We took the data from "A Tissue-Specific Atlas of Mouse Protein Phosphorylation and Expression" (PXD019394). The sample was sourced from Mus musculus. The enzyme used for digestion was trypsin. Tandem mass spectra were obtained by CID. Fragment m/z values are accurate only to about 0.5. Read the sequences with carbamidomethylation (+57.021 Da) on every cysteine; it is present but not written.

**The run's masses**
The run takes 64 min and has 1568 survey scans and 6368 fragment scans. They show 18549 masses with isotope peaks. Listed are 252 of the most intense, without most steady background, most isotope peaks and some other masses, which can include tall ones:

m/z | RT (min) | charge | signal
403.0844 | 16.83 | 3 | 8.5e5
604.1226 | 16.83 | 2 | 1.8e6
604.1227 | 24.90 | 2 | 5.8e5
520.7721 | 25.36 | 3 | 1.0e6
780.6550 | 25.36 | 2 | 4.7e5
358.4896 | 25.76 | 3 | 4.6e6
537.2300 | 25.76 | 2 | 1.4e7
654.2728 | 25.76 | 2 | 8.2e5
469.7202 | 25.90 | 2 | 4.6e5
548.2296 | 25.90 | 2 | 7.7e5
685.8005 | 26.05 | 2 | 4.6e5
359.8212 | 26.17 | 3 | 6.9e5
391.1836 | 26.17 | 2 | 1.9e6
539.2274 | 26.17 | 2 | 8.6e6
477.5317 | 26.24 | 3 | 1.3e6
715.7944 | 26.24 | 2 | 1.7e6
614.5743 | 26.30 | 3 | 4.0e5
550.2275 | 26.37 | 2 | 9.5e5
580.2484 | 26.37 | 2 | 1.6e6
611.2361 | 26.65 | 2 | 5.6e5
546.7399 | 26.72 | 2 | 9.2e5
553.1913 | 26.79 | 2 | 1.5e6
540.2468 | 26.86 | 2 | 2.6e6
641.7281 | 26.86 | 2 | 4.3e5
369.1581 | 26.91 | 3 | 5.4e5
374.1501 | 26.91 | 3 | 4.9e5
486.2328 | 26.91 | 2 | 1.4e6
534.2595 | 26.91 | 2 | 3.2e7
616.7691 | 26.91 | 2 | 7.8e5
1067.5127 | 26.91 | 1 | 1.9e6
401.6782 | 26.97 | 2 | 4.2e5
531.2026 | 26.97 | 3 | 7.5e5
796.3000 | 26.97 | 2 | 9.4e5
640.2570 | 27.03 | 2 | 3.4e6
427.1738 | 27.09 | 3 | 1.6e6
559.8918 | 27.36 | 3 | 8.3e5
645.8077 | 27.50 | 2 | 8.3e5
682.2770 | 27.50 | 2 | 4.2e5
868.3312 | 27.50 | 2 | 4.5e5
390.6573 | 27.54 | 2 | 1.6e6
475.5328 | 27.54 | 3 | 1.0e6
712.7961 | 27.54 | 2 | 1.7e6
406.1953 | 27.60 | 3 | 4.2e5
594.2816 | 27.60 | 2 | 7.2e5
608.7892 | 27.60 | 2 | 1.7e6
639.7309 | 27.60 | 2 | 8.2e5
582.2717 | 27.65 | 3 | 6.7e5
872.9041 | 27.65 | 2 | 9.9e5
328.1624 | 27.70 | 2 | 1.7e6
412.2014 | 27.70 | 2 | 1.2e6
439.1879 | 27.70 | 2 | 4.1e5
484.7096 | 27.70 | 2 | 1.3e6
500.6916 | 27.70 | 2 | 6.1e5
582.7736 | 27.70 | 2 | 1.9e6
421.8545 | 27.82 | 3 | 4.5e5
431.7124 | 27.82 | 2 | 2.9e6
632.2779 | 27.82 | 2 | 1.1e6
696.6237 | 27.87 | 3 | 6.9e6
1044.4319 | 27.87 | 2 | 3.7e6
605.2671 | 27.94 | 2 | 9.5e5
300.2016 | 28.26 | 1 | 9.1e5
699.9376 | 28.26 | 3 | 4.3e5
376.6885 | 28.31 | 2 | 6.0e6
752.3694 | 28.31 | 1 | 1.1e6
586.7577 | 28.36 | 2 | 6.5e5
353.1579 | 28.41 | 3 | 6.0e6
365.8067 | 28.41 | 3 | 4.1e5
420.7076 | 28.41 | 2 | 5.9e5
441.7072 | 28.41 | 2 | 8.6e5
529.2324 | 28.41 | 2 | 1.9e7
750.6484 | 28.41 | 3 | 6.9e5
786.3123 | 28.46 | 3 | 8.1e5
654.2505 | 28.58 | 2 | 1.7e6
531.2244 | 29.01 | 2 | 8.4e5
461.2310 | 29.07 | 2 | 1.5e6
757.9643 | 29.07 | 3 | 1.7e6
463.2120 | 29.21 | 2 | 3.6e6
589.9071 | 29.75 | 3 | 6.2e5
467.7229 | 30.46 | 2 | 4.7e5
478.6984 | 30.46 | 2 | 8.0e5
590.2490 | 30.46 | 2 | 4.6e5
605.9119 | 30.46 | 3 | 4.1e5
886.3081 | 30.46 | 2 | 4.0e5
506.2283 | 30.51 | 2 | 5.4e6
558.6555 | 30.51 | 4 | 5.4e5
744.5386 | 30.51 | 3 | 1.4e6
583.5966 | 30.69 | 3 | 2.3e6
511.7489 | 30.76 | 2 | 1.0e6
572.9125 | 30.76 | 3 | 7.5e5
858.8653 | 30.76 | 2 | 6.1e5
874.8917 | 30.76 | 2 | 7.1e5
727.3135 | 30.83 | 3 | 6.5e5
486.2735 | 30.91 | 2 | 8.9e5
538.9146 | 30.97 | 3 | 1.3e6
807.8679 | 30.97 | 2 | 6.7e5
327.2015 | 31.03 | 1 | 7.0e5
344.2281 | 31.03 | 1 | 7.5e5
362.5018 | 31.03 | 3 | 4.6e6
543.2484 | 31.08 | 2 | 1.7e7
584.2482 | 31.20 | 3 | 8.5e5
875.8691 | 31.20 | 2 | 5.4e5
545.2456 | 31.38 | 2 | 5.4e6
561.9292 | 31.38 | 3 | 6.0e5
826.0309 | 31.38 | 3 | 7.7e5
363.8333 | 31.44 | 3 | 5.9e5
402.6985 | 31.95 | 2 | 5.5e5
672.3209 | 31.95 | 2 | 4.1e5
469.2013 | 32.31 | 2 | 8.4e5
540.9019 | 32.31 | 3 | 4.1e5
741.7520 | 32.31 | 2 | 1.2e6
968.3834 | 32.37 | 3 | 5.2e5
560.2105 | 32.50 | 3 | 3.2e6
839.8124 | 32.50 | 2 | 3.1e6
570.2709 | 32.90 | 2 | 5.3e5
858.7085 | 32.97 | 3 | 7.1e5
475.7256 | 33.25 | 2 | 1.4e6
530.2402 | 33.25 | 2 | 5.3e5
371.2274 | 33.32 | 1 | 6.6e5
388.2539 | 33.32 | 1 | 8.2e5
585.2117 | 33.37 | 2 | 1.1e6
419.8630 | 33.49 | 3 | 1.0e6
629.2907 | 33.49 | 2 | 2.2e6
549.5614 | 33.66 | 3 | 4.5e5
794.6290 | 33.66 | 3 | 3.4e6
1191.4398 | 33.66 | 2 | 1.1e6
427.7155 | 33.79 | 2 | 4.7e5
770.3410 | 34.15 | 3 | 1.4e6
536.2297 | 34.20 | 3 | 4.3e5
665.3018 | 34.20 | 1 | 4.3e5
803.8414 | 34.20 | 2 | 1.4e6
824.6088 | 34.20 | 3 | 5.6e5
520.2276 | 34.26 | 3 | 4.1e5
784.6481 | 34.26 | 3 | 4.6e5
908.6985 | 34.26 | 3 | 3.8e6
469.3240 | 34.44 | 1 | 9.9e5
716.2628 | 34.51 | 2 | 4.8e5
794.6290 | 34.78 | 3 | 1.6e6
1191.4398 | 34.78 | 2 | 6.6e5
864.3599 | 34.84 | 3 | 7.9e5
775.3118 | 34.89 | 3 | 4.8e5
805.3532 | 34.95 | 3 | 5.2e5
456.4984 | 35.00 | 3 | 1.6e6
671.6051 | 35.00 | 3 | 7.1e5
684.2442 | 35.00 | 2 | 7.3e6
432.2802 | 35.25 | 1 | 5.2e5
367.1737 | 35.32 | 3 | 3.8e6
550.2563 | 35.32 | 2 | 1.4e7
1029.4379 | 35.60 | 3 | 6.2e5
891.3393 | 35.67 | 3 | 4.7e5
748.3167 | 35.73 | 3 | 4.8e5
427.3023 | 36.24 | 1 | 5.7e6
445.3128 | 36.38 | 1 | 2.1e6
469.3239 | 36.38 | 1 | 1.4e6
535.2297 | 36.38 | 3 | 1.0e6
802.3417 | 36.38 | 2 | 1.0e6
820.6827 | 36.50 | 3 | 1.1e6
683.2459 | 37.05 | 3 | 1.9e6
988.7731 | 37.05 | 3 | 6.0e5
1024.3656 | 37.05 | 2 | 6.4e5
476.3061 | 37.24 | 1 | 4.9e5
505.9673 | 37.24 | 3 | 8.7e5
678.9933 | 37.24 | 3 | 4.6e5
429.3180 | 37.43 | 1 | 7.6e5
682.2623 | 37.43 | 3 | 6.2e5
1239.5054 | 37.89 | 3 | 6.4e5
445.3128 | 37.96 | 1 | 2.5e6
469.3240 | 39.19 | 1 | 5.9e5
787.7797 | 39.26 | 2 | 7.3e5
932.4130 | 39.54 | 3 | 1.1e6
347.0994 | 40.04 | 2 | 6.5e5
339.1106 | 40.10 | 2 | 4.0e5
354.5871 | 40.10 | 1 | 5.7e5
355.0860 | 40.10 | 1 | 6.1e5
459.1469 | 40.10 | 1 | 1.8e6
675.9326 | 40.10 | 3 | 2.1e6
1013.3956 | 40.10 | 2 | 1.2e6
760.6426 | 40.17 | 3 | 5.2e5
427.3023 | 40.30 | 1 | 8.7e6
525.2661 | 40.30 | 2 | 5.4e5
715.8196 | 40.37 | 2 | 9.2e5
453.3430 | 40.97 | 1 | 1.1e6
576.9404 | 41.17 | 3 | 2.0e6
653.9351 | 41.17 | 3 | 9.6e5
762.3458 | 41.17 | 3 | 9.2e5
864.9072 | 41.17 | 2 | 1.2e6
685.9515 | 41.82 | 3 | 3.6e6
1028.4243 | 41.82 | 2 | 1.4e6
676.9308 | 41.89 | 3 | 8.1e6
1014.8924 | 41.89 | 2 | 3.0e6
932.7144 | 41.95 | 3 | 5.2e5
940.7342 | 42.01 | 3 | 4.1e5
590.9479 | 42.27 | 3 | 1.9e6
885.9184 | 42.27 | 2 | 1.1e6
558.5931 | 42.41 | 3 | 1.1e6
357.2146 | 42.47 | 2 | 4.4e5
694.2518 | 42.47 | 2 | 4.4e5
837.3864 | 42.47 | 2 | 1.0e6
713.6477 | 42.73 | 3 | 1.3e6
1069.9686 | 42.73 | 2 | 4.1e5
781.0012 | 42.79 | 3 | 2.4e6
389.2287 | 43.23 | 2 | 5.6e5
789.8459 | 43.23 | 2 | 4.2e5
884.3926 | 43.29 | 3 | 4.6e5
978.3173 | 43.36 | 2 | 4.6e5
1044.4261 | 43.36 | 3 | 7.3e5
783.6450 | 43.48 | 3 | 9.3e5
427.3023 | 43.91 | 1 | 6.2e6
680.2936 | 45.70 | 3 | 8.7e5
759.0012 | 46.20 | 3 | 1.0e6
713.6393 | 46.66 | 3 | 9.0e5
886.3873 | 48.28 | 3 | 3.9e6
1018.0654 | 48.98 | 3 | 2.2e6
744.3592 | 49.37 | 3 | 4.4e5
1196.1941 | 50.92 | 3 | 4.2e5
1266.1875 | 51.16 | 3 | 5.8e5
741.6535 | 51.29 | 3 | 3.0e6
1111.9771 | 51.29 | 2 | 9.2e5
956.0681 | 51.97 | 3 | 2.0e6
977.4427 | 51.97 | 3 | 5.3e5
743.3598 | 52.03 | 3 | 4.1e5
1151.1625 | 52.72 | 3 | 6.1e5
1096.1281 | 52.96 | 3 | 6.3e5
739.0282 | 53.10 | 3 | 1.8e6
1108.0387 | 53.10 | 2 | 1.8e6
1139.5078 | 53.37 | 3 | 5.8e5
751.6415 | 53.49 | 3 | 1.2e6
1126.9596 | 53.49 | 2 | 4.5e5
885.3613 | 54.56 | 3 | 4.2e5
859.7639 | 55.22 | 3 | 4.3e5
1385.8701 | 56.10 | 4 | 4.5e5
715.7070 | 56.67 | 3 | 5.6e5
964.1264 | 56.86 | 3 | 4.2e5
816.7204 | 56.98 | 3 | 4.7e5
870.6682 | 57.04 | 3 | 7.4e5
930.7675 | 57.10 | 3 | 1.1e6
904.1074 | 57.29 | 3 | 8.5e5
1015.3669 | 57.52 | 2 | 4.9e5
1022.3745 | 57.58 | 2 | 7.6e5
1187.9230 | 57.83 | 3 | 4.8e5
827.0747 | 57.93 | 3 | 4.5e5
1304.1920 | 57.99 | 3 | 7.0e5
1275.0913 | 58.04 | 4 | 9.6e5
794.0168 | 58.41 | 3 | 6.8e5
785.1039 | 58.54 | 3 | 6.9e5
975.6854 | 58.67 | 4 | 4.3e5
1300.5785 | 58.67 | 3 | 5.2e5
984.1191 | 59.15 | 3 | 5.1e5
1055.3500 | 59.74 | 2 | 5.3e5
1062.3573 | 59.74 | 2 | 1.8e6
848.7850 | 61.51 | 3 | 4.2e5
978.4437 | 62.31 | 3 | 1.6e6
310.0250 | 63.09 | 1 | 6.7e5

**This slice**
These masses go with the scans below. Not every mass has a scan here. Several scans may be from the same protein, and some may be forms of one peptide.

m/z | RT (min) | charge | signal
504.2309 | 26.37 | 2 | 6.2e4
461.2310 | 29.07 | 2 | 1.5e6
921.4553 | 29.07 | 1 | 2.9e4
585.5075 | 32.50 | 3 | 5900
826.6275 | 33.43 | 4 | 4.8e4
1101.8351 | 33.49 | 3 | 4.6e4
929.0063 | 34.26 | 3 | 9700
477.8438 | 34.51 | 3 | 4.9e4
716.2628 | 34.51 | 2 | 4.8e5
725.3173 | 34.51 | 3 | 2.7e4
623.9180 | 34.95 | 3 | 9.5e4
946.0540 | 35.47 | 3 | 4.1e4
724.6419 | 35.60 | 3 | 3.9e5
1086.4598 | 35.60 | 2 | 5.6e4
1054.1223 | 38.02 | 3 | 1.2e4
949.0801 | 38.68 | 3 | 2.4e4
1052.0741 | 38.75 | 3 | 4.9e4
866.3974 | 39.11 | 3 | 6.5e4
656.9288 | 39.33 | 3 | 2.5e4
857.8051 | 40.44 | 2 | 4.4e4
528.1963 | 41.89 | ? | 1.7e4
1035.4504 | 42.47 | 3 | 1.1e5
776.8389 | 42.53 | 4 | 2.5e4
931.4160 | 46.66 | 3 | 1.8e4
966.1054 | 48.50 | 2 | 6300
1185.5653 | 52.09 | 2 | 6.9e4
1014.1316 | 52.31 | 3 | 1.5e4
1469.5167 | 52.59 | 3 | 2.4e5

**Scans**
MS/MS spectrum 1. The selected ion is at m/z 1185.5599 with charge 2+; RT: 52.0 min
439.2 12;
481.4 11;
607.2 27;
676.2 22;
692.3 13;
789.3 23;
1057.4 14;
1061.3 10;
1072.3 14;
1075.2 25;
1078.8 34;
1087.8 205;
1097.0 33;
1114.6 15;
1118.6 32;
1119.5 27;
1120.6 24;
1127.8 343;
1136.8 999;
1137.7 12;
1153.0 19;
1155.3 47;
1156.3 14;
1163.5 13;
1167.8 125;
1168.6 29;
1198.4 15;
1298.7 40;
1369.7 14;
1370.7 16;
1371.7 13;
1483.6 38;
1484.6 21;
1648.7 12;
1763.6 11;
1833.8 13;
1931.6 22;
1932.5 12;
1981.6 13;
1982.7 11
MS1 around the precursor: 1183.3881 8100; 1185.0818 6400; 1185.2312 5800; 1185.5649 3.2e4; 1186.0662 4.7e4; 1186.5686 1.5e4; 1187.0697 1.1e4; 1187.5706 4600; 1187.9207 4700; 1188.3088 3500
Peaks accounted for:
mz,ion
1298.7,y12+
1483.6,y14+
607.2,b5+
1072.3,b9+
1833.8,y18-H3PO4+
676.2,b6-H3PO4+
789.3,b7-H3PO4+
1075.2,b10-H3PO4+
1155.3,b10-H2O+
1136.8,p-H3PO4++
1484.6,y14+ 13C
Ranking: {"TRT(ph)PAS(ph)INATPANINLADLTR": 0.70, "T(ph)RTPAS(ph)INATPANINLADLTR": 0.15}
Protein: Transcription elongation factor SPT6 (Supt6h, Q62383)

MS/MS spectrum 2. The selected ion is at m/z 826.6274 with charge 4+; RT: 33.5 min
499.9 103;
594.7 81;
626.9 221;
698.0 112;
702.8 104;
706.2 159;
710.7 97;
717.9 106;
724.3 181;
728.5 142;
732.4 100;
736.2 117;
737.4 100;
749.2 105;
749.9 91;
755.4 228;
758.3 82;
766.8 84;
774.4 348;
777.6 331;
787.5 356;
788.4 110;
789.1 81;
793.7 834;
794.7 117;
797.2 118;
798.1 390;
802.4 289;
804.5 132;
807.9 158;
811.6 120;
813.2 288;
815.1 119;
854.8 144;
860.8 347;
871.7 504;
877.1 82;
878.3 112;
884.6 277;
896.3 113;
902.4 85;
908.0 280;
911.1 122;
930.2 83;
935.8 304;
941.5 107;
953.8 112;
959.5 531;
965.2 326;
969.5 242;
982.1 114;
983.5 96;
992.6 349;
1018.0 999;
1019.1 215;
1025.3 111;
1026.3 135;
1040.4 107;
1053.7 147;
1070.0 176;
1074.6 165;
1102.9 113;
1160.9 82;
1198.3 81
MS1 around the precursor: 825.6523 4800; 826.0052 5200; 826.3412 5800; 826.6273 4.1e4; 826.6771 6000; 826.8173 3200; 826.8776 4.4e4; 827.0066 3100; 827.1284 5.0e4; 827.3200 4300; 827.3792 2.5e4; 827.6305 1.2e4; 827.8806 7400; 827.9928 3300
Peaks accounted for:
mz,ion
698.0,y15++
871.7,y19++
1053.7,y22++
774.4,y25+++
798.1,y26+++
860.8,y28+++
724.3,b9+
983.5,b12+
1070.0,b25++
802.4,p-H3PO4++++
Ranking: {"GGPVVATAASTAGGTS(ph)PVSSSSAASS(ph)PSSGRAPGAAK": 0.55, "GGPVVATAASTAGGTS(ph)PVSSSSAAS(ph)SPSSGRAPGAAK": 0.10, "GGPVVATAASTAGGTS(ph)PVSSSSAASSPSS(ph)GRAPGAAK": 0.05, "GGPVVATAASTAGGTS(ph)PVSSSSAASSPS(ph)SGRAPGAAK": 0.05}
Protein: Krueppel-like factor 16 (Klf16, P58334), if the peptide is right

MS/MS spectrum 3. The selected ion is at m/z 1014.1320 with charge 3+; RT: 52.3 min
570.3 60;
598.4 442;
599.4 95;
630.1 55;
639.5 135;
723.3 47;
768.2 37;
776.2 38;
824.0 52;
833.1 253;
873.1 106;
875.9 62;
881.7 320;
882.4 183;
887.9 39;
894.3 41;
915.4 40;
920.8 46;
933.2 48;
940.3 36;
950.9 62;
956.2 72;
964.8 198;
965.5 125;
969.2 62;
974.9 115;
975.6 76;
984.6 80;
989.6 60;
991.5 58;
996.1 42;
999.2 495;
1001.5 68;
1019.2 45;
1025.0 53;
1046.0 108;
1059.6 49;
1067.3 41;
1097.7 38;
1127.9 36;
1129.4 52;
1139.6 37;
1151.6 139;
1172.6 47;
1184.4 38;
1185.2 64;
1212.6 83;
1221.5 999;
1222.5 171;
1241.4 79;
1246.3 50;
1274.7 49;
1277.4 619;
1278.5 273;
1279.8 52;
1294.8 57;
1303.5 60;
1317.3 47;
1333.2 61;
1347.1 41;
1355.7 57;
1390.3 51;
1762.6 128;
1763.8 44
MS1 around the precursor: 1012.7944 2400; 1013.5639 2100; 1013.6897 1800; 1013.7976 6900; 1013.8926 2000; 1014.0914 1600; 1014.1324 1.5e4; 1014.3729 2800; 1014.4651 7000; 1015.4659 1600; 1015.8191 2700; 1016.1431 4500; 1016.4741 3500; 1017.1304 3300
Peaks accounted for:
mz,ion
1277.4,y11+
639.5,y11++
1025.0,y18++
1221.5,y21++
598.4,b5+
1762.6,b15+
881.7,b15++
1333.2,b23++
1212.6,y21-H2O++
833.1,b15-H3PO4++
964.8,b17-H2O++
873.1,b15-H2O++ or b15-NH3++
965.5,y8+ or b17-NH3++
599.4,b5+ 13C
1278.5,y11+ 13C
Ranking: {"DRNVIPDT(ph)PPST(ph)PLVPSQTSSEWDIK via the M+1 peak": 0.60, "DRNVIPDT(ph)PPS(ph)TPLVPSQTSSEWDIK via the M+1 peak": 0.25}
Protein: A kinase anchor protein 11 (Akap11, E9Q777)

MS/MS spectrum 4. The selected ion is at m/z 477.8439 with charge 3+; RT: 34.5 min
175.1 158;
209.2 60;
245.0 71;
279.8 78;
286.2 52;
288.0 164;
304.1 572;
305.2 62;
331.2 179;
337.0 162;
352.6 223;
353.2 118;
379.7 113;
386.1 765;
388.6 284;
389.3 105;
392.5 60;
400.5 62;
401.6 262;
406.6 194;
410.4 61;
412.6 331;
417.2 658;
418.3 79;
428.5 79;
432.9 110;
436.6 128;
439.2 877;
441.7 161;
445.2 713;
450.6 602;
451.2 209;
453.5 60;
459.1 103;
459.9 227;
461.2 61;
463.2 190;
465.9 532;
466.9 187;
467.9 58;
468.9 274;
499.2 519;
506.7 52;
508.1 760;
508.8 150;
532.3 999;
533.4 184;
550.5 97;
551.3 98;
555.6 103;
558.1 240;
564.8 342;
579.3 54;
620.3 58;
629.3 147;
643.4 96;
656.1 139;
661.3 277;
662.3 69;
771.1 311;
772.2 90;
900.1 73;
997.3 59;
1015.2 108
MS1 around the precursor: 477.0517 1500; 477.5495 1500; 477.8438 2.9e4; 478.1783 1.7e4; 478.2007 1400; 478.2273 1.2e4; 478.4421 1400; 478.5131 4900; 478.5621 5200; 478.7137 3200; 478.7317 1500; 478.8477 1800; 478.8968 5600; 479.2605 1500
Peaks accounted for:
mz,ion
175.1,y1+
304.1,y2+
417.2,y3+
532.3,y4+
661.3,y5+
331.2,y5++
388.6,y6++
656.1,b5+
771.1,b6+
386.1,b6++
900.1,b7+
450.6,b7++
1015.2,b8+
508.1,b8++
564.8,b9++
629.3,b10++
286.2,y2-H2O+
379.7,y6-H2O++
558.1,b5-H3PO4+
279.8,b5-H3PO4++
337.0,b6-H3PO4++
401.6,b7-H3PO4++
441.7,b7-H2O++
997.3,b8-H2O+
459.1,b8-H3PO4++
499.2,b8-H2O++
555.6,b9-H2O++
620.3,b10-H2O++
418.3,y3+ 13C
533.4,y4+ 13C
662.3,y5+ 13C
772.2,b6+ 13C
Ranking: {"AHS(ph)S(ph)LDEDLER": 0.99}
Protein: Inactive serine/threonine-protein kinase TEX14 (Tex14, Q7M6U3)

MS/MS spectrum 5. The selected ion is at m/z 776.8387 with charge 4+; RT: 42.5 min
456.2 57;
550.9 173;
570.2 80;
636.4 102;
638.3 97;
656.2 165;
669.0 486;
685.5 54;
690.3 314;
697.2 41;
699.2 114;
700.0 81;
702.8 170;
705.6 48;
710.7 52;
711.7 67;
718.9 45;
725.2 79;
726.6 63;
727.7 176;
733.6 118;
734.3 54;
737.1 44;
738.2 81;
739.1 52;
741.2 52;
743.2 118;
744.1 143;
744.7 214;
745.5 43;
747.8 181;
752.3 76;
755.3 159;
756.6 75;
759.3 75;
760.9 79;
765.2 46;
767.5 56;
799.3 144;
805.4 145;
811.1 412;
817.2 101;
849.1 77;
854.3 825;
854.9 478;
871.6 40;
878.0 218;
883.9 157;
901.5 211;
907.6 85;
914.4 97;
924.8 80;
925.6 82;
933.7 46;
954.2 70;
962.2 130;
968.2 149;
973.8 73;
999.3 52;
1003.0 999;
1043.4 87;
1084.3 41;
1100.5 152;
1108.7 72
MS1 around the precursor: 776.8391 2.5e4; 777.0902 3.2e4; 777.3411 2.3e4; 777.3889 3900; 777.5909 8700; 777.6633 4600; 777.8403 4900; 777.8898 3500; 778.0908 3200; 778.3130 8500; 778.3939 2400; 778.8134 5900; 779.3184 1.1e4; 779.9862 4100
Peaks accounted for:
mz,ion
854.3,y14++
1003.0,y17++
669.0,y17+++
702.8,y18+++
883.9,y23+++
456.2,b5+
656.2,b7+
743.2,b8+
999.3,b10+
1100.5,b11+
747.8,b15++
805.4,y14-H3PO4++
638.3,b7-H2O+
725.2,b8-H2O+
690.3,b14-H2O++
570.2,y5-H2O+ or y14+++
699.2,b14++ or y6-H2O+
811.1,b17-H3PO4++ or y21-H2O+++
Ranking: {"ALEAASLSQQTPSLPGS(ph)DS(ph)EEEEEVGRK": 0.70, "ALEAASLSQQTPS(ph)LPGSDS(ph)EEEEEVGRK": 0.15, "ALEAASLSQQTPS(ph)LPGS(ph)DSEEEEEVGRK": 0.05}
Protein: Ribosomal RNA-processing protein 8 (Rrp8, Q9DB85)

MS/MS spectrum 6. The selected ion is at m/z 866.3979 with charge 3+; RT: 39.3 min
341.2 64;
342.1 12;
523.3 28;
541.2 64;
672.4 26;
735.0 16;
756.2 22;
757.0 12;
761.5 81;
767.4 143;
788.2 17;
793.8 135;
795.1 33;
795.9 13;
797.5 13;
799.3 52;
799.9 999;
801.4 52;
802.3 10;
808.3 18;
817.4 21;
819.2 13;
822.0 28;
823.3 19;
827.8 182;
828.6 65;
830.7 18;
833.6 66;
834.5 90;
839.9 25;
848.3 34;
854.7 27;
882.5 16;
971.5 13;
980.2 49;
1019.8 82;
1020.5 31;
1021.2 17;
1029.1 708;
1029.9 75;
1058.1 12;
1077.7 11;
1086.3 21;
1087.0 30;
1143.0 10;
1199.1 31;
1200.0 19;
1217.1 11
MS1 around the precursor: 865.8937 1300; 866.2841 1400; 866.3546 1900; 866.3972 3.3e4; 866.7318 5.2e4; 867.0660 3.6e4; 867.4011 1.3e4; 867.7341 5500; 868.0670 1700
Peaks accounted for:
mz,ion
672.4,y12++
756.2,y14++
839.9,y15++
1029.1,y19++
767.4,y21+++
1199.1,y22++
799.9,y22+++
541.2,b5+
1019.8,y19-H2O++
793.8,y22-H2O+++
523.3,b5-H2O+
801.4,b15-H2O++
Ranking: {"LSPQDPPLAS(ph)PATS(ph)PLTSEKGSEK": 0.30, "LSPQDPPLAS(ph)PATSPLTSEKGS(ph)EK": 0.20, "LSPQDPPLAS(ph)PATSPLTS(ph)EKGSEK": 0.10, "LSPQDPPLASPATS(ph)PLTSEKGS(ph)EK": 0.05}
Protein: Histone-lysine N-methyltransferase, H3 lysine-79 specific (Dot1l, H9LAN6), if the peptide is right

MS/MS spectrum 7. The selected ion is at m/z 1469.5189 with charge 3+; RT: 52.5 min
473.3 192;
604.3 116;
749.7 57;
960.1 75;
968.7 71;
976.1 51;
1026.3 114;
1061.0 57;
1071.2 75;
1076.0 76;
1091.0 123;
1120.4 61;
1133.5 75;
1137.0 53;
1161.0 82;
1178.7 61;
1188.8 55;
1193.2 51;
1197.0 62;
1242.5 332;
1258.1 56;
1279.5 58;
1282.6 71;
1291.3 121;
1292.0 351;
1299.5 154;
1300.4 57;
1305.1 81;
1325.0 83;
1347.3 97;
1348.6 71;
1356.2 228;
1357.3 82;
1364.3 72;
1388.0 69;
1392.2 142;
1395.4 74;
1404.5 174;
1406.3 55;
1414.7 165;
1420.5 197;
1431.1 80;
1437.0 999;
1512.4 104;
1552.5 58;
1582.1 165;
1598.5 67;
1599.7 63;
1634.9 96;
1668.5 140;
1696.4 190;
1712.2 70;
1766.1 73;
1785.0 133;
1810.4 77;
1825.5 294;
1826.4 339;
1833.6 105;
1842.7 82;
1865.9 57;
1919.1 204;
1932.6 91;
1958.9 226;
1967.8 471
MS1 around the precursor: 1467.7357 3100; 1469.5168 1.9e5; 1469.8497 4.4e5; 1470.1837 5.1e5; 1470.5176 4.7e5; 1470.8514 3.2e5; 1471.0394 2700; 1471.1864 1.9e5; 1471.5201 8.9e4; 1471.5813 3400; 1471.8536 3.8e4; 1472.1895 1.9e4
Peaks accounted for:
mz,ion
473.3,y4+
604.3,y5+
1668.5,y13+
1178.7,y20++
1291.3,y22++
1512.4,y26++
1634.9,y28++
1833.6,y32++
1305.1,y34+++
749.7,b13++
1825.5,b16+
1026.3,b18++
1076.0,b19++
1133.5,b20++
1967.8,b34++
1282.6,y22-H2O++
1406.3,y25-H3PO4++
1785.0,y32-H3PO4++
1404.5,b26-H3PO4++
1919.1,b34-H3PO4++
1958.9,b34-H2O++
1279.5,b34-H3PO4+++
1242.5,y22-H3PO4++ or y21++
1420.5,y37+++ or b37+++
1437.0,p-H3PO4+++
1826.4,b16+ 13C
Ranking: {"FSEMMDHM(ox)GGDEDVDLPEVDGADDDS(ph)QDS(ph)DDEKMPDLE": 0.60, "FSEMM(ox)DHMGGDEDVDLPEVDGADDDS(ph)QDS(ph)DDEKMPDLE": 0.15, "FSEM(ox)MDHMGGDEDVDLPEVDGADDDS(ph)QDS(ph)DDEKMPDLE": 0.15}
Protein: Prostaglandin E synthase 3 (Ptges3, Q9R0Q7)

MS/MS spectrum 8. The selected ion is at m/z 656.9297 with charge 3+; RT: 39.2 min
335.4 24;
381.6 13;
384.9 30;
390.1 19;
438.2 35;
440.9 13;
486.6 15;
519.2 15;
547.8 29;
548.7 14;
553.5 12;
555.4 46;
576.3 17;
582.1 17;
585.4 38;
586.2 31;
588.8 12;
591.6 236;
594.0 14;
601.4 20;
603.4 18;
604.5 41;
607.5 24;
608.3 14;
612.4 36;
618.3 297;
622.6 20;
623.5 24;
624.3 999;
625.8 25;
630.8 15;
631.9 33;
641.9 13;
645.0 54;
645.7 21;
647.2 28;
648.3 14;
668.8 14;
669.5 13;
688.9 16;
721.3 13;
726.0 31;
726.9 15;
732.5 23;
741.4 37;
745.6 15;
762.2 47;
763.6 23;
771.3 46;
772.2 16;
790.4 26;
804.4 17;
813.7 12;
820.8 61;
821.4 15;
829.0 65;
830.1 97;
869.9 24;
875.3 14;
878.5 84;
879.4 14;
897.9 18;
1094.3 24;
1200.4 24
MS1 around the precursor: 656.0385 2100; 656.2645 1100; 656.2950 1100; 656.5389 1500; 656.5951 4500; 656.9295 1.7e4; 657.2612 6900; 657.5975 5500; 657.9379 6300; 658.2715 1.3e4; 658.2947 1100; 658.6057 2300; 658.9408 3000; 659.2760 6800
Peaks accounted for:
mz,ion
647.2,y5+
438.2,y7++
612.4,y10++
1094.3,b9+
547.8,b9++
726.0,b12++
790.4,b13++
741.4,b13-H3PO4++
624.3,p-H3PO4+++
Ranking: {"KGS(ph)ES(ph)PNSFLDQESQR": 0.55, "KGSES(ph)PNS(ph)FLDQESQR": 0.30, "KGS(ph)ESPNS(ph)FLDQESQR": 0.10}
Protein: Connector enhancer of kinase suppressor of ras 3 (Cnksr3, Q8BMA3)

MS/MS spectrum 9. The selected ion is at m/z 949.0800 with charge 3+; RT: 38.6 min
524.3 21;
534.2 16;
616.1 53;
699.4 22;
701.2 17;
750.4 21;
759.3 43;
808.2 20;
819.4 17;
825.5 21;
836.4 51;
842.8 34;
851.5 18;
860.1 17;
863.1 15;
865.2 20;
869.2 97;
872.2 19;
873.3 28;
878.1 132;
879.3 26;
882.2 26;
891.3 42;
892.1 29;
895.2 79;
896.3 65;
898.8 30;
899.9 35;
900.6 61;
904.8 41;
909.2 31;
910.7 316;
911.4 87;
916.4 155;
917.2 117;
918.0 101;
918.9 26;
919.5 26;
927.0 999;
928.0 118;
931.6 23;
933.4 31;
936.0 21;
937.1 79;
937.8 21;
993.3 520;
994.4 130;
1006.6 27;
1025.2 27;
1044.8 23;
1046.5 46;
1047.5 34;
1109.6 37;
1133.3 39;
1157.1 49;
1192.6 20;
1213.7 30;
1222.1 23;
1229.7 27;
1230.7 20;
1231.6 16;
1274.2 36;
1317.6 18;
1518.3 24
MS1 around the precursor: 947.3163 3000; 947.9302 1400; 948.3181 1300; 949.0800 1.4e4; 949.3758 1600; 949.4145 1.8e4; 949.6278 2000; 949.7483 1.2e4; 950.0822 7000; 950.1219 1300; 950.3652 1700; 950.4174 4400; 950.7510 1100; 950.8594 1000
Peaks accounted for:
mz,ion
534.2,y5+
836.4,y9+
1046.5,y11+
927.0,y19++
993.3,b10+
869.2,y18-H2O++
895.2,b10-H3PO4+
759.3,b16-H3PO4++
899.9,b19-H3PO4++
878.1,y19-H3PO4++ or y18++
916.4,p-H3PO4+++
994.4,b10+ 13C
1047.5,y11+ 13C
Ranking: {"GGPPSHPS(ph)PVPPSSSS(ph)PSPLGGSTLCGGK": 0.30, "GGPPSHPS(ph)PVPPSS(ph)SSPSPLGGSTLCGGK": 0.20, "GGPPSHPS(ph)PVPPS(ph)SSSPSPLGGSTLCGGK": 0.15, "GGPPSHPS(ph)PVPPSSS(ph)SPSPLGGSTLCGGK": 0.10}
Protein: Transcription initiation factor TFIID subunit 6 (Taf6, Q62311), if the peptide is right

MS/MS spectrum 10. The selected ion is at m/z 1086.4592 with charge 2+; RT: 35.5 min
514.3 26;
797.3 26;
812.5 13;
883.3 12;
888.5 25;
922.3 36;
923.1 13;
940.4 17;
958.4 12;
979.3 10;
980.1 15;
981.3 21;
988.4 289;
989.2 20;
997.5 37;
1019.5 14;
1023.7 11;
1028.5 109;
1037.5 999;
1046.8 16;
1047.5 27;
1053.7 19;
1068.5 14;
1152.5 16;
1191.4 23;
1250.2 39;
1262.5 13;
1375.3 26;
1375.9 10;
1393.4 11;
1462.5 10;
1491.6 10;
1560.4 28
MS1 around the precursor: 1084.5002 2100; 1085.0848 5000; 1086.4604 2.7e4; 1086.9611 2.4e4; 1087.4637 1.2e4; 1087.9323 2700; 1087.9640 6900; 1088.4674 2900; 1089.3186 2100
Peaks accounted for:
mz,ion
514.3,y5+
922.3,y9+
1191.4,y12+
888.5,y17++
797.3,b7+
981.3,b9+
1250.2,b12+
1491.6,b15+
812.5,b8-H3PO4+
883.3,b9-H3PO4+
940.4,b10-H3PO4+
1152.5,b12-H3PO4+
1560.4,b16-H3PO4+
923.1,y9+ 13C
Ranking: {"SAAS(ph)REDLAGPDIGAS(ph)PQGGR": 0.85, "S(ph)AASREDLAGPDIGAS(ph)PQGGR": 0.10}
Protein: Ras-specific guanine nucleotide-releasing factor RalGPS2 (Ralgps2, Q9ERD6)

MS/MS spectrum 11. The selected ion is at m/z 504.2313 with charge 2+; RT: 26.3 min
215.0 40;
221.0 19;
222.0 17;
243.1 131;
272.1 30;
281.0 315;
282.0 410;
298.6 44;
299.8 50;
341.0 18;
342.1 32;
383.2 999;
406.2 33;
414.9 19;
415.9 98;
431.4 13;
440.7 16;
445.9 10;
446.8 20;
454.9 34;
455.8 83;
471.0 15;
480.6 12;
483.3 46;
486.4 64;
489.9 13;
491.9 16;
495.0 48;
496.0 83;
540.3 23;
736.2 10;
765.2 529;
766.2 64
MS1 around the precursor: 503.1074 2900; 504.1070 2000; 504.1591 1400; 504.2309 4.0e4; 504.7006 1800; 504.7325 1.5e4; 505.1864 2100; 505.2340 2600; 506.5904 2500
Peaks accounted for:
mz,ion
272.1,y2+
540.3,y4+
765.2,y7+
383.2,y7++
243.1,b2+
215.0,a2+
496.0,p-NH3++
766.2,y7+ 13C
Ranking: {"IEPGAS(ph)TPR": 0.50, "IEPGAST(ph)PR": 0.40}
Protein: Ras-specific guanine nucleotide-releasing factor RalGPS2 (Ralgps2, Q9ERD6)

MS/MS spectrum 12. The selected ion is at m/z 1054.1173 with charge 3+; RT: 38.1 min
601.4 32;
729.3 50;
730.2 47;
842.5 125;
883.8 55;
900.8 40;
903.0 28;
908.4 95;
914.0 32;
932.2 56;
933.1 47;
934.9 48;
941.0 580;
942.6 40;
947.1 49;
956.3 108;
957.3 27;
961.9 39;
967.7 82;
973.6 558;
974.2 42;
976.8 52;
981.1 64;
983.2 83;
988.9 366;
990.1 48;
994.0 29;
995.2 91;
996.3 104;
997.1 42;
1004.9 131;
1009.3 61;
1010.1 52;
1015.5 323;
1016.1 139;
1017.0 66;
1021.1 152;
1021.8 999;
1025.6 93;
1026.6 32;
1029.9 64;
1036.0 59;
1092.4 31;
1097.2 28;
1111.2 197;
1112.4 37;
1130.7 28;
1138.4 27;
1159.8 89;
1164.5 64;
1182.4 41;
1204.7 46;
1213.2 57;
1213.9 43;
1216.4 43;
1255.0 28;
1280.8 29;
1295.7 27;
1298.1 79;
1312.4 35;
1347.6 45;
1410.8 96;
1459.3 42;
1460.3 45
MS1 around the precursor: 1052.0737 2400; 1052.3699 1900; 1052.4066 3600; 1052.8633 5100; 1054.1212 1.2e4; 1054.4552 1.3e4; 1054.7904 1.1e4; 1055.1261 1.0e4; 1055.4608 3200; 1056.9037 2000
Peaks accounted for:
mz,ion
601.4,y6+
729.3,y8+
842.5,y9+
1295.7,y14+
973.6,y28+++
1025.6,b18++
1159.8,b21++
996.3,b29+++
1298.1,y25-H3PO4++
967.7,y28-H2O+++
1138.4,b10-H3PO4+
1004.9,b19-H3PO4++
1111.2,b21-H3PO4++
941.0,b17-H3PO4++ or y28-H3PO4+++
1410.8,y15+ or y28-H3PO4++
1021.8,p-H3PO4+++
Ranking: {"IEPGAS(ph)T(ph)PRS(ph)AASREDLAGPDIGASPQGGR": 0.30, "IEPGAST(ph)PRS(ph)AAS(ph)REDLAGPDIGASPQGGR": 0.25, "IEPGAS(ph)T(ph)PRSAAS(ph)REDLAGPDIGASPQGGR": 0.20, "IEPGAS(ph)TPRS(ph)AAS(ph)REDLAGPDIGASPQGGR": 0.10}
Protein: Ras-specific guanine nucleotide-releasing factor RalGPS2 (Ralgps2, Q9ERD6), if the peptide is right

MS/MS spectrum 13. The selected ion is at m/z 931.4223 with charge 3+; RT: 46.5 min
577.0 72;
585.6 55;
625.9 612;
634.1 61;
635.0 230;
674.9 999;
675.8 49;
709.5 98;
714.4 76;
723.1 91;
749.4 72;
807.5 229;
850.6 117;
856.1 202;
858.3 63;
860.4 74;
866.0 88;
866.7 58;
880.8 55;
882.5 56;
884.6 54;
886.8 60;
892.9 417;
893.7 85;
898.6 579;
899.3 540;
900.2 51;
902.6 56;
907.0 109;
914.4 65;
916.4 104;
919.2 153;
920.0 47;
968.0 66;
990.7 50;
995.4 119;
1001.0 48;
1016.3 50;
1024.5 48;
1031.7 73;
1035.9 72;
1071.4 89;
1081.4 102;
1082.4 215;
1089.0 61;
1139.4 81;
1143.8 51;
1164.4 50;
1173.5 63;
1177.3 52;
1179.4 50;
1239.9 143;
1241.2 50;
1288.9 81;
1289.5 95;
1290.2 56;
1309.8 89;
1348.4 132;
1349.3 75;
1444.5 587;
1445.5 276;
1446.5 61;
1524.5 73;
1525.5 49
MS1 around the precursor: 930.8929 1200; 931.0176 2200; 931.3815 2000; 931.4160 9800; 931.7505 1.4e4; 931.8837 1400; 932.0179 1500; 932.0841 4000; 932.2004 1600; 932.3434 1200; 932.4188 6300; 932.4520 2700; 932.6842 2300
Peaks accounted for:
mz,ion
749.4,y6+
916.4,y7+
1348.4,y11+
674.9,y11++
807.5,y14++
856.1,y15++
968.0,y17++
1024.5,y18++
1081.4,y19++
1289.5,y23++
858.3,b8+
995.4,b9+
1082.4,b10+
1444.5,b14+
723.1,b14++
1071.4,b20++
1309.8,b24++
634.1,y5-H2O+
625.9,y11-H3PO4++
850.6,y16-H3PO4++
1239.9,y23-H3PO4++
898.6,p-H3PO4+++
1349.3,y11+ 13C
1445.5,b14+ 13C
Ranking: {"SQSTLDLLHSPPPAPPS(ph)AS(ph)PQDAYR": 0.90}
Protein: Histone-lysine N-methyltransferase, H3 lysine-79 specific (Dot1l, H9LAN6)

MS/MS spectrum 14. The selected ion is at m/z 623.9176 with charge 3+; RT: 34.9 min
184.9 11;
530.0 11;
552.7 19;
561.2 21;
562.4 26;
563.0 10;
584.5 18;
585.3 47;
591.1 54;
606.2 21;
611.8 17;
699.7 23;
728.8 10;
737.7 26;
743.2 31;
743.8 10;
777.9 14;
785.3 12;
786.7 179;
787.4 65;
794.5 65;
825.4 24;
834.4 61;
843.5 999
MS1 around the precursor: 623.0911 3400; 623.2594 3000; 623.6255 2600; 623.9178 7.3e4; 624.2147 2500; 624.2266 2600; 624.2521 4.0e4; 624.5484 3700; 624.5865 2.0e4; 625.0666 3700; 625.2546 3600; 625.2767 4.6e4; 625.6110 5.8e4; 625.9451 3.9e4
Peaks accounted for:
mz,ion
834.4,y7+
699.7,y11++
743.2,y12++
786.7,y13++
843.5,y14++
562.4,b10++
737.7,y13-H3PO4++
794.5,y14-H3PO4++
Ranking: {"AIISSS(ph)DDS(ph)SDEDKLK": 0.40, "AIISSS(ph)DDSS(ph)DEDKLK": 0.15, "AIISS(ph)S(ph)DDSSDEDKLK": 0.10, "AIISS(ph)SDDS(ph)SDEDKLK": 0.10}
Protein: RNA polymerase-associated protein CTR9 homolog (Ctr9, Q62018), if the peptide is right

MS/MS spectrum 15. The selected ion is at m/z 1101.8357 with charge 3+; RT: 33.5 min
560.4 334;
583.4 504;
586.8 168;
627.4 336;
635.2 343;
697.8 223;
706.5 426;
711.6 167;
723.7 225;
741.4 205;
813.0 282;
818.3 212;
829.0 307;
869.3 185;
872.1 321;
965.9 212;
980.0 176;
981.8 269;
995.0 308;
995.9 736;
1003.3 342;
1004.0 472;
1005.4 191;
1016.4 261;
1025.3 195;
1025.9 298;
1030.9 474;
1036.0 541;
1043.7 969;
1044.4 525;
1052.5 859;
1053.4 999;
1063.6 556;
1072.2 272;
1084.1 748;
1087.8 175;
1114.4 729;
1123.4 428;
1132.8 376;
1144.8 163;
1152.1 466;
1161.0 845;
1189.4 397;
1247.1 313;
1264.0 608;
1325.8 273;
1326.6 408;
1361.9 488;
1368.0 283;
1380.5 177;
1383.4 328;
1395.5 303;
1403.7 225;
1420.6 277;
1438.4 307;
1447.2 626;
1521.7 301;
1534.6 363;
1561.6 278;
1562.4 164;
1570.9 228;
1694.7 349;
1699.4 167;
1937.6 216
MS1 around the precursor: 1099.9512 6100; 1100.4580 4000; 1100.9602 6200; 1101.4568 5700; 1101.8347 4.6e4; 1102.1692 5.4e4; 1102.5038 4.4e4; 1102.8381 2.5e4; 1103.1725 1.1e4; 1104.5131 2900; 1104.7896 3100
Peaks accounted for:
mz,ion
583.4,y12++
697.8,y15++
741.4,y16++
872.1,y19++
1053.4,y22++
1132.8,y24++
1161.0,y25++
1247.1,y27++
1325.8,y29++
1361.9,y30++
1561.6,b18+
1395.5,b31++
1144.8,b26-H2O++
965.9,y33-H3PO4+++ or y32+++
Ranking: {"GGPVVATAASTAGGTS(ph)PVSSSSAASS(ph)PSSGRAPGAAK": 0.35, "GGPVVATAASTAGGTS(ph)PVSSSS(ph)AASSPSSGRAPGAAK": 0.15, "GGPVVATAASTAGGTS(ph)PVSSSSAASSPS(ph)SGRAPGAAK": 0.10, "GGPVVATAASTAGGTS(ph)PVSSSSAASSPSS(ph)GRAPGAAK": 0.05}
Protein: Krueppel-like factor 16 (Klf16, P58334), if the peptide is right

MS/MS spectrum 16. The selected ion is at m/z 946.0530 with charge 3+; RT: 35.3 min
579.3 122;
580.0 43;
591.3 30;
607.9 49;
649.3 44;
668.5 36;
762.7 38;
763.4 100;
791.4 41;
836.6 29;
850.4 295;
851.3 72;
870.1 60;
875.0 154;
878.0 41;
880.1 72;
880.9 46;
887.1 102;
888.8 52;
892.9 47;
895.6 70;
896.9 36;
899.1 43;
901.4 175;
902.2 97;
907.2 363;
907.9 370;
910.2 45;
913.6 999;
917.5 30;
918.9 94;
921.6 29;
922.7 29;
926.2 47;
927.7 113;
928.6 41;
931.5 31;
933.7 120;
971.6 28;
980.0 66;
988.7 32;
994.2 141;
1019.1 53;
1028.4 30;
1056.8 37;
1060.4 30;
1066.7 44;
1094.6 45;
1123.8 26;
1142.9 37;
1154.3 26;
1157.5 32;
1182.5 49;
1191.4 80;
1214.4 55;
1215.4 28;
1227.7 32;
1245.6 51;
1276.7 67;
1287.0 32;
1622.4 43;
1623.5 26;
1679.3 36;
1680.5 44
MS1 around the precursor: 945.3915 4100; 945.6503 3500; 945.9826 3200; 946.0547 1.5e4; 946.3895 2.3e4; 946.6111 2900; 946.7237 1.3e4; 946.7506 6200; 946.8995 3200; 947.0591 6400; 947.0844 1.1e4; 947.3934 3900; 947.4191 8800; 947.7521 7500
Peaks accounted for:
mz,ion
591.3,y5+
763.4,y7+
850.4,y8+
1060.4,y10+
1157.5,y11+
579.3,y11++
918.9,y18++
1094.6,y21++
1191.4,y23++
1276.7,y25++
875.0,y26+++
649.3,b8+
994.2,b21++
1245.6,b26++
1227.7,y25-H3PO4++
791.4,b18-H3PO4++
988.7,b22-H3PO4++
913.6,p-H3PO4+++
851.3,y8+ 13C
Ranking: {"AAAAGLGHPSS(ph)PGGS(ph)EDGPPISGDEDTAR": 0.65, "AAAAGLGHPS(ph)SPGGS(ph)EDGPPISGDEDTAR": 0.20}
Protein: AT-rich interactive domain-containing protein 3A (Arid3a, Q62431)

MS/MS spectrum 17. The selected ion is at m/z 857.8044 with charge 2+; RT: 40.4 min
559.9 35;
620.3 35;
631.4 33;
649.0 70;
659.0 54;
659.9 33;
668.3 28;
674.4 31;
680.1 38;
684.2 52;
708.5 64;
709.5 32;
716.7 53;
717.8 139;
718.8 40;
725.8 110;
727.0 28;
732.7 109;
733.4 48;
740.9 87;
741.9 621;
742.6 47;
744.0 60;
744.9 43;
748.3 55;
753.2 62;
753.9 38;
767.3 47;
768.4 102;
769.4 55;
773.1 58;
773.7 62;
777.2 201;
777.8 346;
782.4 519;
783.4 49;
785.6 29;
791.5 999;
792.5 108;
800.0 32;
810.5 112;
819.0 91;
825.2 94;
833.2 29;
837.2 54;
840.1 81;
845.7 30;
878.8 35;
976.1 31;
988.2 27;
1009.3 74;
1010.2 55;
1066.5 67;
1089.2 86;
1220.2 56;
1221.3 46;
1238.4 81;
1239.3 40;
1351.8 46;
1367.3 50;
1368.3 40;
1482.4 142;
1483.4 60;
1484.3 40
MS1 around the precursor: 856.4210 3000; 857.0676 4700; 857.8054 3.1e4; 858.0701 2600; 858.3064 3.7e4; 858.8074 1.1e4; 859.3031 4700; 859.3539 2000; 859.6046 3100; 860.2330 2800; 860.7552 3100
Peaks accounted for:
mz,ion
649.0,y6+
837.2,y8+
1089.2,y10+
1009.3,b8+
1066.5,b9+
1238.4,b11+
1367.3,b12+
1482.4,b13+
741.9,b13++
791.5,b14++
782.4,b14-H2O++
740.9,y13++ or b6+
1010.2,b8+ 13C
1239.3,b11+ 13C
1368.3,b12+ 13C
1483.4,b13+ 13C
Ranking: {"FSEMMDHMGGDEDVD": 0.99}
Protein: Prostaglandin E synthase 3 (Ptges3, Q9R0Q7)

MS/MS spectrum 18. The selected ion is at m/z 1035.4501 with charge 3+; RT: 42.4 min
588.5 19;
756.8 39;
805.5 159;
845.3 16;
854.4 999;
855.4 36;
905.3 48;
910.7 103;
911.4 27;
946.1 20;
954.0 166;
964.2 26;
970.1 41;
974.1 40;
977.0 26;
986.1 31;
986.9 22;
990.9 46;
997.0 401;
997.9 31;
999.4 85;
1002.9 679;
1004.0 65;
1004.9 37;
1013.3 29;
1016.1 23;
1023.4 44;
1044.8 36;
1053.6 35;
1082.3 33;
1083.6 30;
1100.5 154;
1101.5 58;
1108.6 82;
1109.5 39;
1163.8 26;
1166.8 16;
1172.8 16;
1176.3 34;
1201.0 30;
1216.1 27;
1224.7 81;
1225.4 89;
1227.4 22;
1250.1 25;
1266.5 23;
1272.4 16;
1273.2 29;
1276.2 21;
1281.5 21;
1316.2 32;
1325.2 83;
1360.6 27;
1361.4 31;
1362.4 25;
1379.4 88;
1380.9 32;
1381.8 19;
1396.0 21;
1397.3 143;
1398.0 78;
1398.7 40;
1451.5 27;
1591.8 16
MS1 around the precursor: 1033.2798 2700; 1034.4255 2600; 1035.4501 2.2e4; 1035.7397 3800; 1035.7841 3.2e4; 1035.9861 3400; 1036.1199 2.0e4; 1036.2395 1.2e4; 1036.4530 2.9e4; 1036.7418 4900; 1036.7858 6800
Peaks accounted for:
mz,ion
854.4,y14++
910.7,y15++
1053.6,y18++
1225.4,y21++
1281.5,y22++
1325.2,y23++
1360.6,y24++
1396.0,y25++
999.4,b10+
1100.5,b11+
1397.3,b14+
756.8,y13-H3PO4++
805.5,y14-H3PO4++
905.3,y16-H3PO4++
1108.6,y19-H2O++
1276.2,y23-H3PO4++
1266.5,b13-H2O+
954.0,y17-H3PO4++ or y16++
1101.5,b11+ 13C
Ranking: {"ALEAASLSQQTPSLPGS(ph)DS(ph)EEEEEVGRK": 0.90}
Protein: Ribosomal RNA-processing protein 8 (Rrp8, Q9DB85)

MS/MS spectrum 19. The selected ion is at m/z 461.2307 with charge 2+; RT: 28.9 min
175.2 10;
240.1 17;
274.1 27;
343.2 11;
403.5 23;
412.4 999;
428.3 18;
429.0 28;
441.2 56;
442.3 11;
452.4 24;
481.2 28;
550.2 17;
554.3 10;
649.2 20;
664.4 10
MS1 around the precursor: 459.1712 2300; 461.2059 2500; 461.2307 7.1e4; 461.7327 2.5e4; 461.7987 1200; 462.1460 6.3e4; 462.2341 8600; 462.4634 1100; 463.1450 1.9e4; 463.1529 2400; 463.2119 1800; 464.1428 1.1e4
Peaks accounted for:
mz,ion
175.2,y1+
274.1,y2+
441.2,y3+
240.1,b2+
481.2,b4+
343.2,y3-H3PO4+
649.2,b6-H3PO4+
412.4,p-H3PO4++
452.4,p-H2O++
442.3,y3+ 13C
Ranking: {"(pyro)-QKQIS(ph)VR": 0.99}
Protein: Glycogen phosphorylase, brain form (Pygb, Q8CI94)

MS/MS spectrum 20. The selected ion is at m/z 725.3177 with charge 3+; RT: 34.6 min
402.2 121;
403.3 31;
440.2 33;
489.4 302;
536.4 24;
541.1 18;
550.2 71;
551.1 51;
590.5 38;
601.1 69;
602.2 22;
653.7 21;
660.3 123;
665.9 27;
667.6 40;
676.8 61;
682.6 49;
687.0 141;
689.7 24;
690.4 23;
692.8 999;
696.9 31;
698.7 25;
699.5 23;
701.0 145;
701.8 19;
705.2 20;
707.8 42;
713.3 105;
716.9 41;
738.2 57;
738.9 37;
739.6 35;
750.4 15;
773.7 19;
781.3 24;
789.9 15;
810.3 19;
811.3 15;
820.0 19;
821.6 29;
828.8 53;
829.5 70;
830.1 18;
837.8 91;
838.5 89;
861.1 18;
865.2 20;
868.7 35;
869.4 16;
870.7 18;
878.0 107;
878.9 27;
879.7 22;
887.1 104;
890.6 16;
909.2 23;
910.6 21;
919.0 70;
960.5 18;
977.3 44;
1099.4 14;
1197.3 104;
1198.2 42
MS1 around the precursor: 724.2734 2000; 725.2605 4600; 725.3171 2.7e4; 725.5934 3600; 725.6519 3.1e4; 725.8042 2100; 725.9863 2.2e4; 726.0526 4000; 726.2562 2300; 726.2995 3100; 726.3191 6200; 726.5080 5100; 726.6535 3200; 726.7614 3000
Peaks accounted for:
mz,ion
402.2,y4+
713.3,y7+
977.3,y9+
489.4,y9++
738.2,y14++
919.0,y17++
1197.3,b11+
887.1,b16++
440.2,y9-H3PO4++
601.1,b6-H3PO4+
1099.4,b11-H3PO4+
550.2,b11-H3PO4++
781.3,b15-H3PO4++
837.8,b16-H3PO4++
878.0,b16-H2O++
692.8,p-H3PO4+++
403.3,y4+ 13C
602.2,b6-H3PO4+ 13C
1198.2,b11+ 13C
Ranking: {"LSHPPS(ph)PPSGCPS(ph)PTIPASK": 0.85, "LS(ph)HPPSPPSGCPS(ph)PTIPASK": 0.10}
Protein: Putative Polycomb group protein ASXL2 (Asxl2, Q8BZ32)

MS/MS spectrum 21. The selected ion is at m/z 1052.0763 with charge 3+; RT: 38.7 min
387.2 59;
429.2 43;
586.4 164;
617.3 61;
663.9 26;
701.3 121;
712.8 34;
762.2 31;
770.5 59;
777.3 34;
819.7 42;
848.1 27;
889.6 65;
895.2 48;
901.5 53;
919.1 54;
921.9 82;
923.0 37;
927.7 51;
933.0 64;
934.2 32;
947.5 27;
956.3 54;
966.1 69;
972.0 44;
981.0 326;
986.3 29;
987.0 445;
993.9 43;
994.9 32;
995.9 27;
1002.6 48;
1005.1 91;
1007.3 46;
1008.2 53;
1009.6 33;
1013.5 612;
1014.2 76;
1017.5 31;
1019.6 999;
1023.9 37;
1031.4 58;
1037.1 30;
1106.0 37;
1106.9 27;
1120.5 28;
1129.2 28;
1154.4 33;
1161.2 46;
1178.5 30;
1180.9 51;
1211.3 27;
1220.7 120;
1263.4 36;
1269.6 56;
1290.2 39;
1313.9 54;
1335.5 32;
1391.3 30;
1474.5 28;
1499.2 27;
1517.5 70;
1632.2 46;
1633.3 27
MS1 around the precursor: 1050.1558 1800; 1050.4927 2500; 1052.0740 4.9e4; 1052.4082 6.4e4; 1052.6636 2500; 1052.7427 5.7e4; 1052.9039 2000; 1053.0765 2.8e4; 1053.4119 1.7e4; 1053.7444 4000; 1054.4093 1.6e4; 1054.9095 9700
Peaks accounted for:
mz,ion
387.2,y3+
586.4,y5+
701.3,y6+
933.0,y16++
1269.6,y22++
1391.3,y24++
617.3,b5+
777.3,b6+
712.8,y13-H3PO4++
770.5,y14-H3PO4++
1005.1,y18-H3PO4++
1220.7,y22-H3PO4++
921.9,y24-H2O+++
1129.2,b20-H3PO4++
1178.5,b21-H3PO4++
1335.5,b24-H3PO4++
1019.6,p-H3PO4+++
Ranking: {"(ac)-TDDQDCAAELEKVDS(ph)S(ph)SEDGVDAKPDR": 0.40, "(ac)-TDDQDCAAELEKVDS(ph)SS(ph)EDGVDAKPDR": 0.35, "(ac)-TDDQDCAAELEKVDSS(ph)S(ph)EDGVDAKPDR": 0.25}
Protein: Caspase-7 (Casp7, P97864)

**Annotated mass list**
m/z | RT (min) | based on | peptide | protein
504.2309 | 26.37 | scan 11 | IEPGAS(ph)TPR (site uncertain) | Ralgps2
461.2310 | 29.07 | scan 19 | (pyro)-QKQIS(ph)VR | Pygb
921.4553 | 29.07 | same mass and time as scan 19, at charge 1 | (pyro)-QKQIS(ph)VR | Pygb
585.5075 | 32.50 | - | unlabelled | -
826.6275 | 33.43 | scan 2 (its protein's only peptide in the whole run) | GGPVVATAASTAGGTS(ph)PVSSSSAASS(ph)PSSGRAPGAAK (uncertain) | Klf16, if the peptide is right (rests on one peptide)
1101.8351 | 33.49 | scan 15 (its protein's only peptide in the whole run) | GGPVVATAASTAGGTS(ph)PVSSSSAASS(ph)PSSGRAPGAAK (only a guess) | Klf16, if the peptide is right (rests on one peptide)
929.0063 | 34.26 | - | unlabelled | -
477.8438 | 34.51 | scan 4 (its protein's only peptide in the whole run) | AHS(ph)S(ph)LDEDLER | Tex14 (rests on one peptide)
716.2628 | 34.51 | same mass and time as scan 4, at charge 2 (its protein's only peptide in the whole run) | AHS(ph)S(ph)LDEDLER | Tex14 (rests on one peptide)
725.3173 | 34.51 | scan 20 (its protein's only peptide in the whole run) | LSHPPS(ph)PPSGCPS(ph)PTIPASK (site uncertain) | Asxl2 (rests on one peptide)
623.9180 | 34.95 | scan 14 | AIISSS(ph)DDS(ph)SDEDKLK (only a guess) | Ctr9, if the peptide is right
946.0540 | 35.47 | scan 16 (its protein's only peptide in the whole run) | AAAAGLGHPSS(ph)PGGS(ph)EDGPPISGDEDTAR (site uncertain) | Arid3a (rests on one peptide)
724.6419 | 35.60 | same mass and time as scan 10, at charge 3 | SAAS(ph)REDLAGPDIGAS(ph)PQGGR (site uncertain) | Ralgps2
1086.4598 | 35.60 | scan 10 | SAAS(ph)REDLAGPDIGAS(ph)PQGGR (site uncertain) | Ralgps2
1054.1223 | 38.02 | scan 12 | IEPGAS(ph)T(ph)PRS(ph)AASREDLAGPDIGASPQGGR (only a guess) | Ralgps2, if the peptide is right
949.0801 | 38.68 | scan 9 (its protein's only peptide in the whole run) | GGPPSHPS(ph)PVPPSSSS(ph)PSPLGGSTLCGGK (only a guess) | Taf6, if the peptide is right (rests on one peptide)
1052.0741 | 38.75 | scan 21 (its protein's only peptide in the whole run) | (ac)-TDDQDCAAELEKVDS(ph)S(ph)SEDGVDAKPDR (site uncertain) | Casp7 (rests on one peptide)
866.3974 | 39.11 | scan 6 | LSPQDPPLAS(ph)PATS(ph)PLTSEKGSEK (only a guess) | Dot1l, if the peptide is right
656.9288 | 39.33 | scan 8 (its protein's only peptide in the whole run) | KGS(ph)ES(ph)PNSFLDQESQR (site uncertain) | Cnksr3 (rests on one peptide)
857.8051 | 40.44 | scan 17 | FSEMMDHMGGDEDVD | Ptges3
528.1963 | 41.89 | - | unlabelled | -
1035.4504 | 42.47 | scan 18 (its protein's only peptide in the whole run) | ALEAASLSQQTPSLPGS(ph)DS(ph)EEEEEVGRK | Rrp8 (rests on one peptide)
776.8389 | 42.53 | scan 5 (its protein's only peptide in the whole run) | ALEAASLSQQTPSLPGS(ph)DS(ph)EEEEEVGRK (site uncertain) | Rrp8 (rests on one peptide)
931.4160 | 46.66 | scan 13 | SQSTLDLLHSPPPAPPS(ph)AS(ph)PQDAYR | Dot1l
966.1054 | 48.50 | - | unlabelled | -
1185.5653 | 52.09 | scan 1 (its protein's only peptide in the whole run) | TRT(ph)PAS(ph)INATPANINLADLTR (site uncertain) | Supt6h (rests on one peptide)
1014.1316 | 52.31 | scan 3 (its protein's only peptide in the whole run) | DRNVIPDT(ph)PPST(ph)PLVPSQTSSEWDIK via the M+1 peak (site uncertain) | Akap11 (rests on one peptide)
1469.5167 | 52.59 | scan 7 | FSEMMDHM(ox)GGDEDVDLPEVDGADDDS(ph)QDS(ph)DDEKMPDLE (site uncertain) | Ptges3

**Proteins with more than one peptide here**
- Scans 7 and 17: 2 peptides of Prostaglandin E synthase 3 (Ptges3, Q9R0Q7). These scans cover residues 123-160 of its 160 residues.
- Scans 10 and 11: 2 peptides of Ras-specific guanine nucleotide-releasing factor RalGPS2 (Ralgps2, Q9ERD6). These scans cover residues 284-313 of its 590 residues. Scan 12 may belong here too.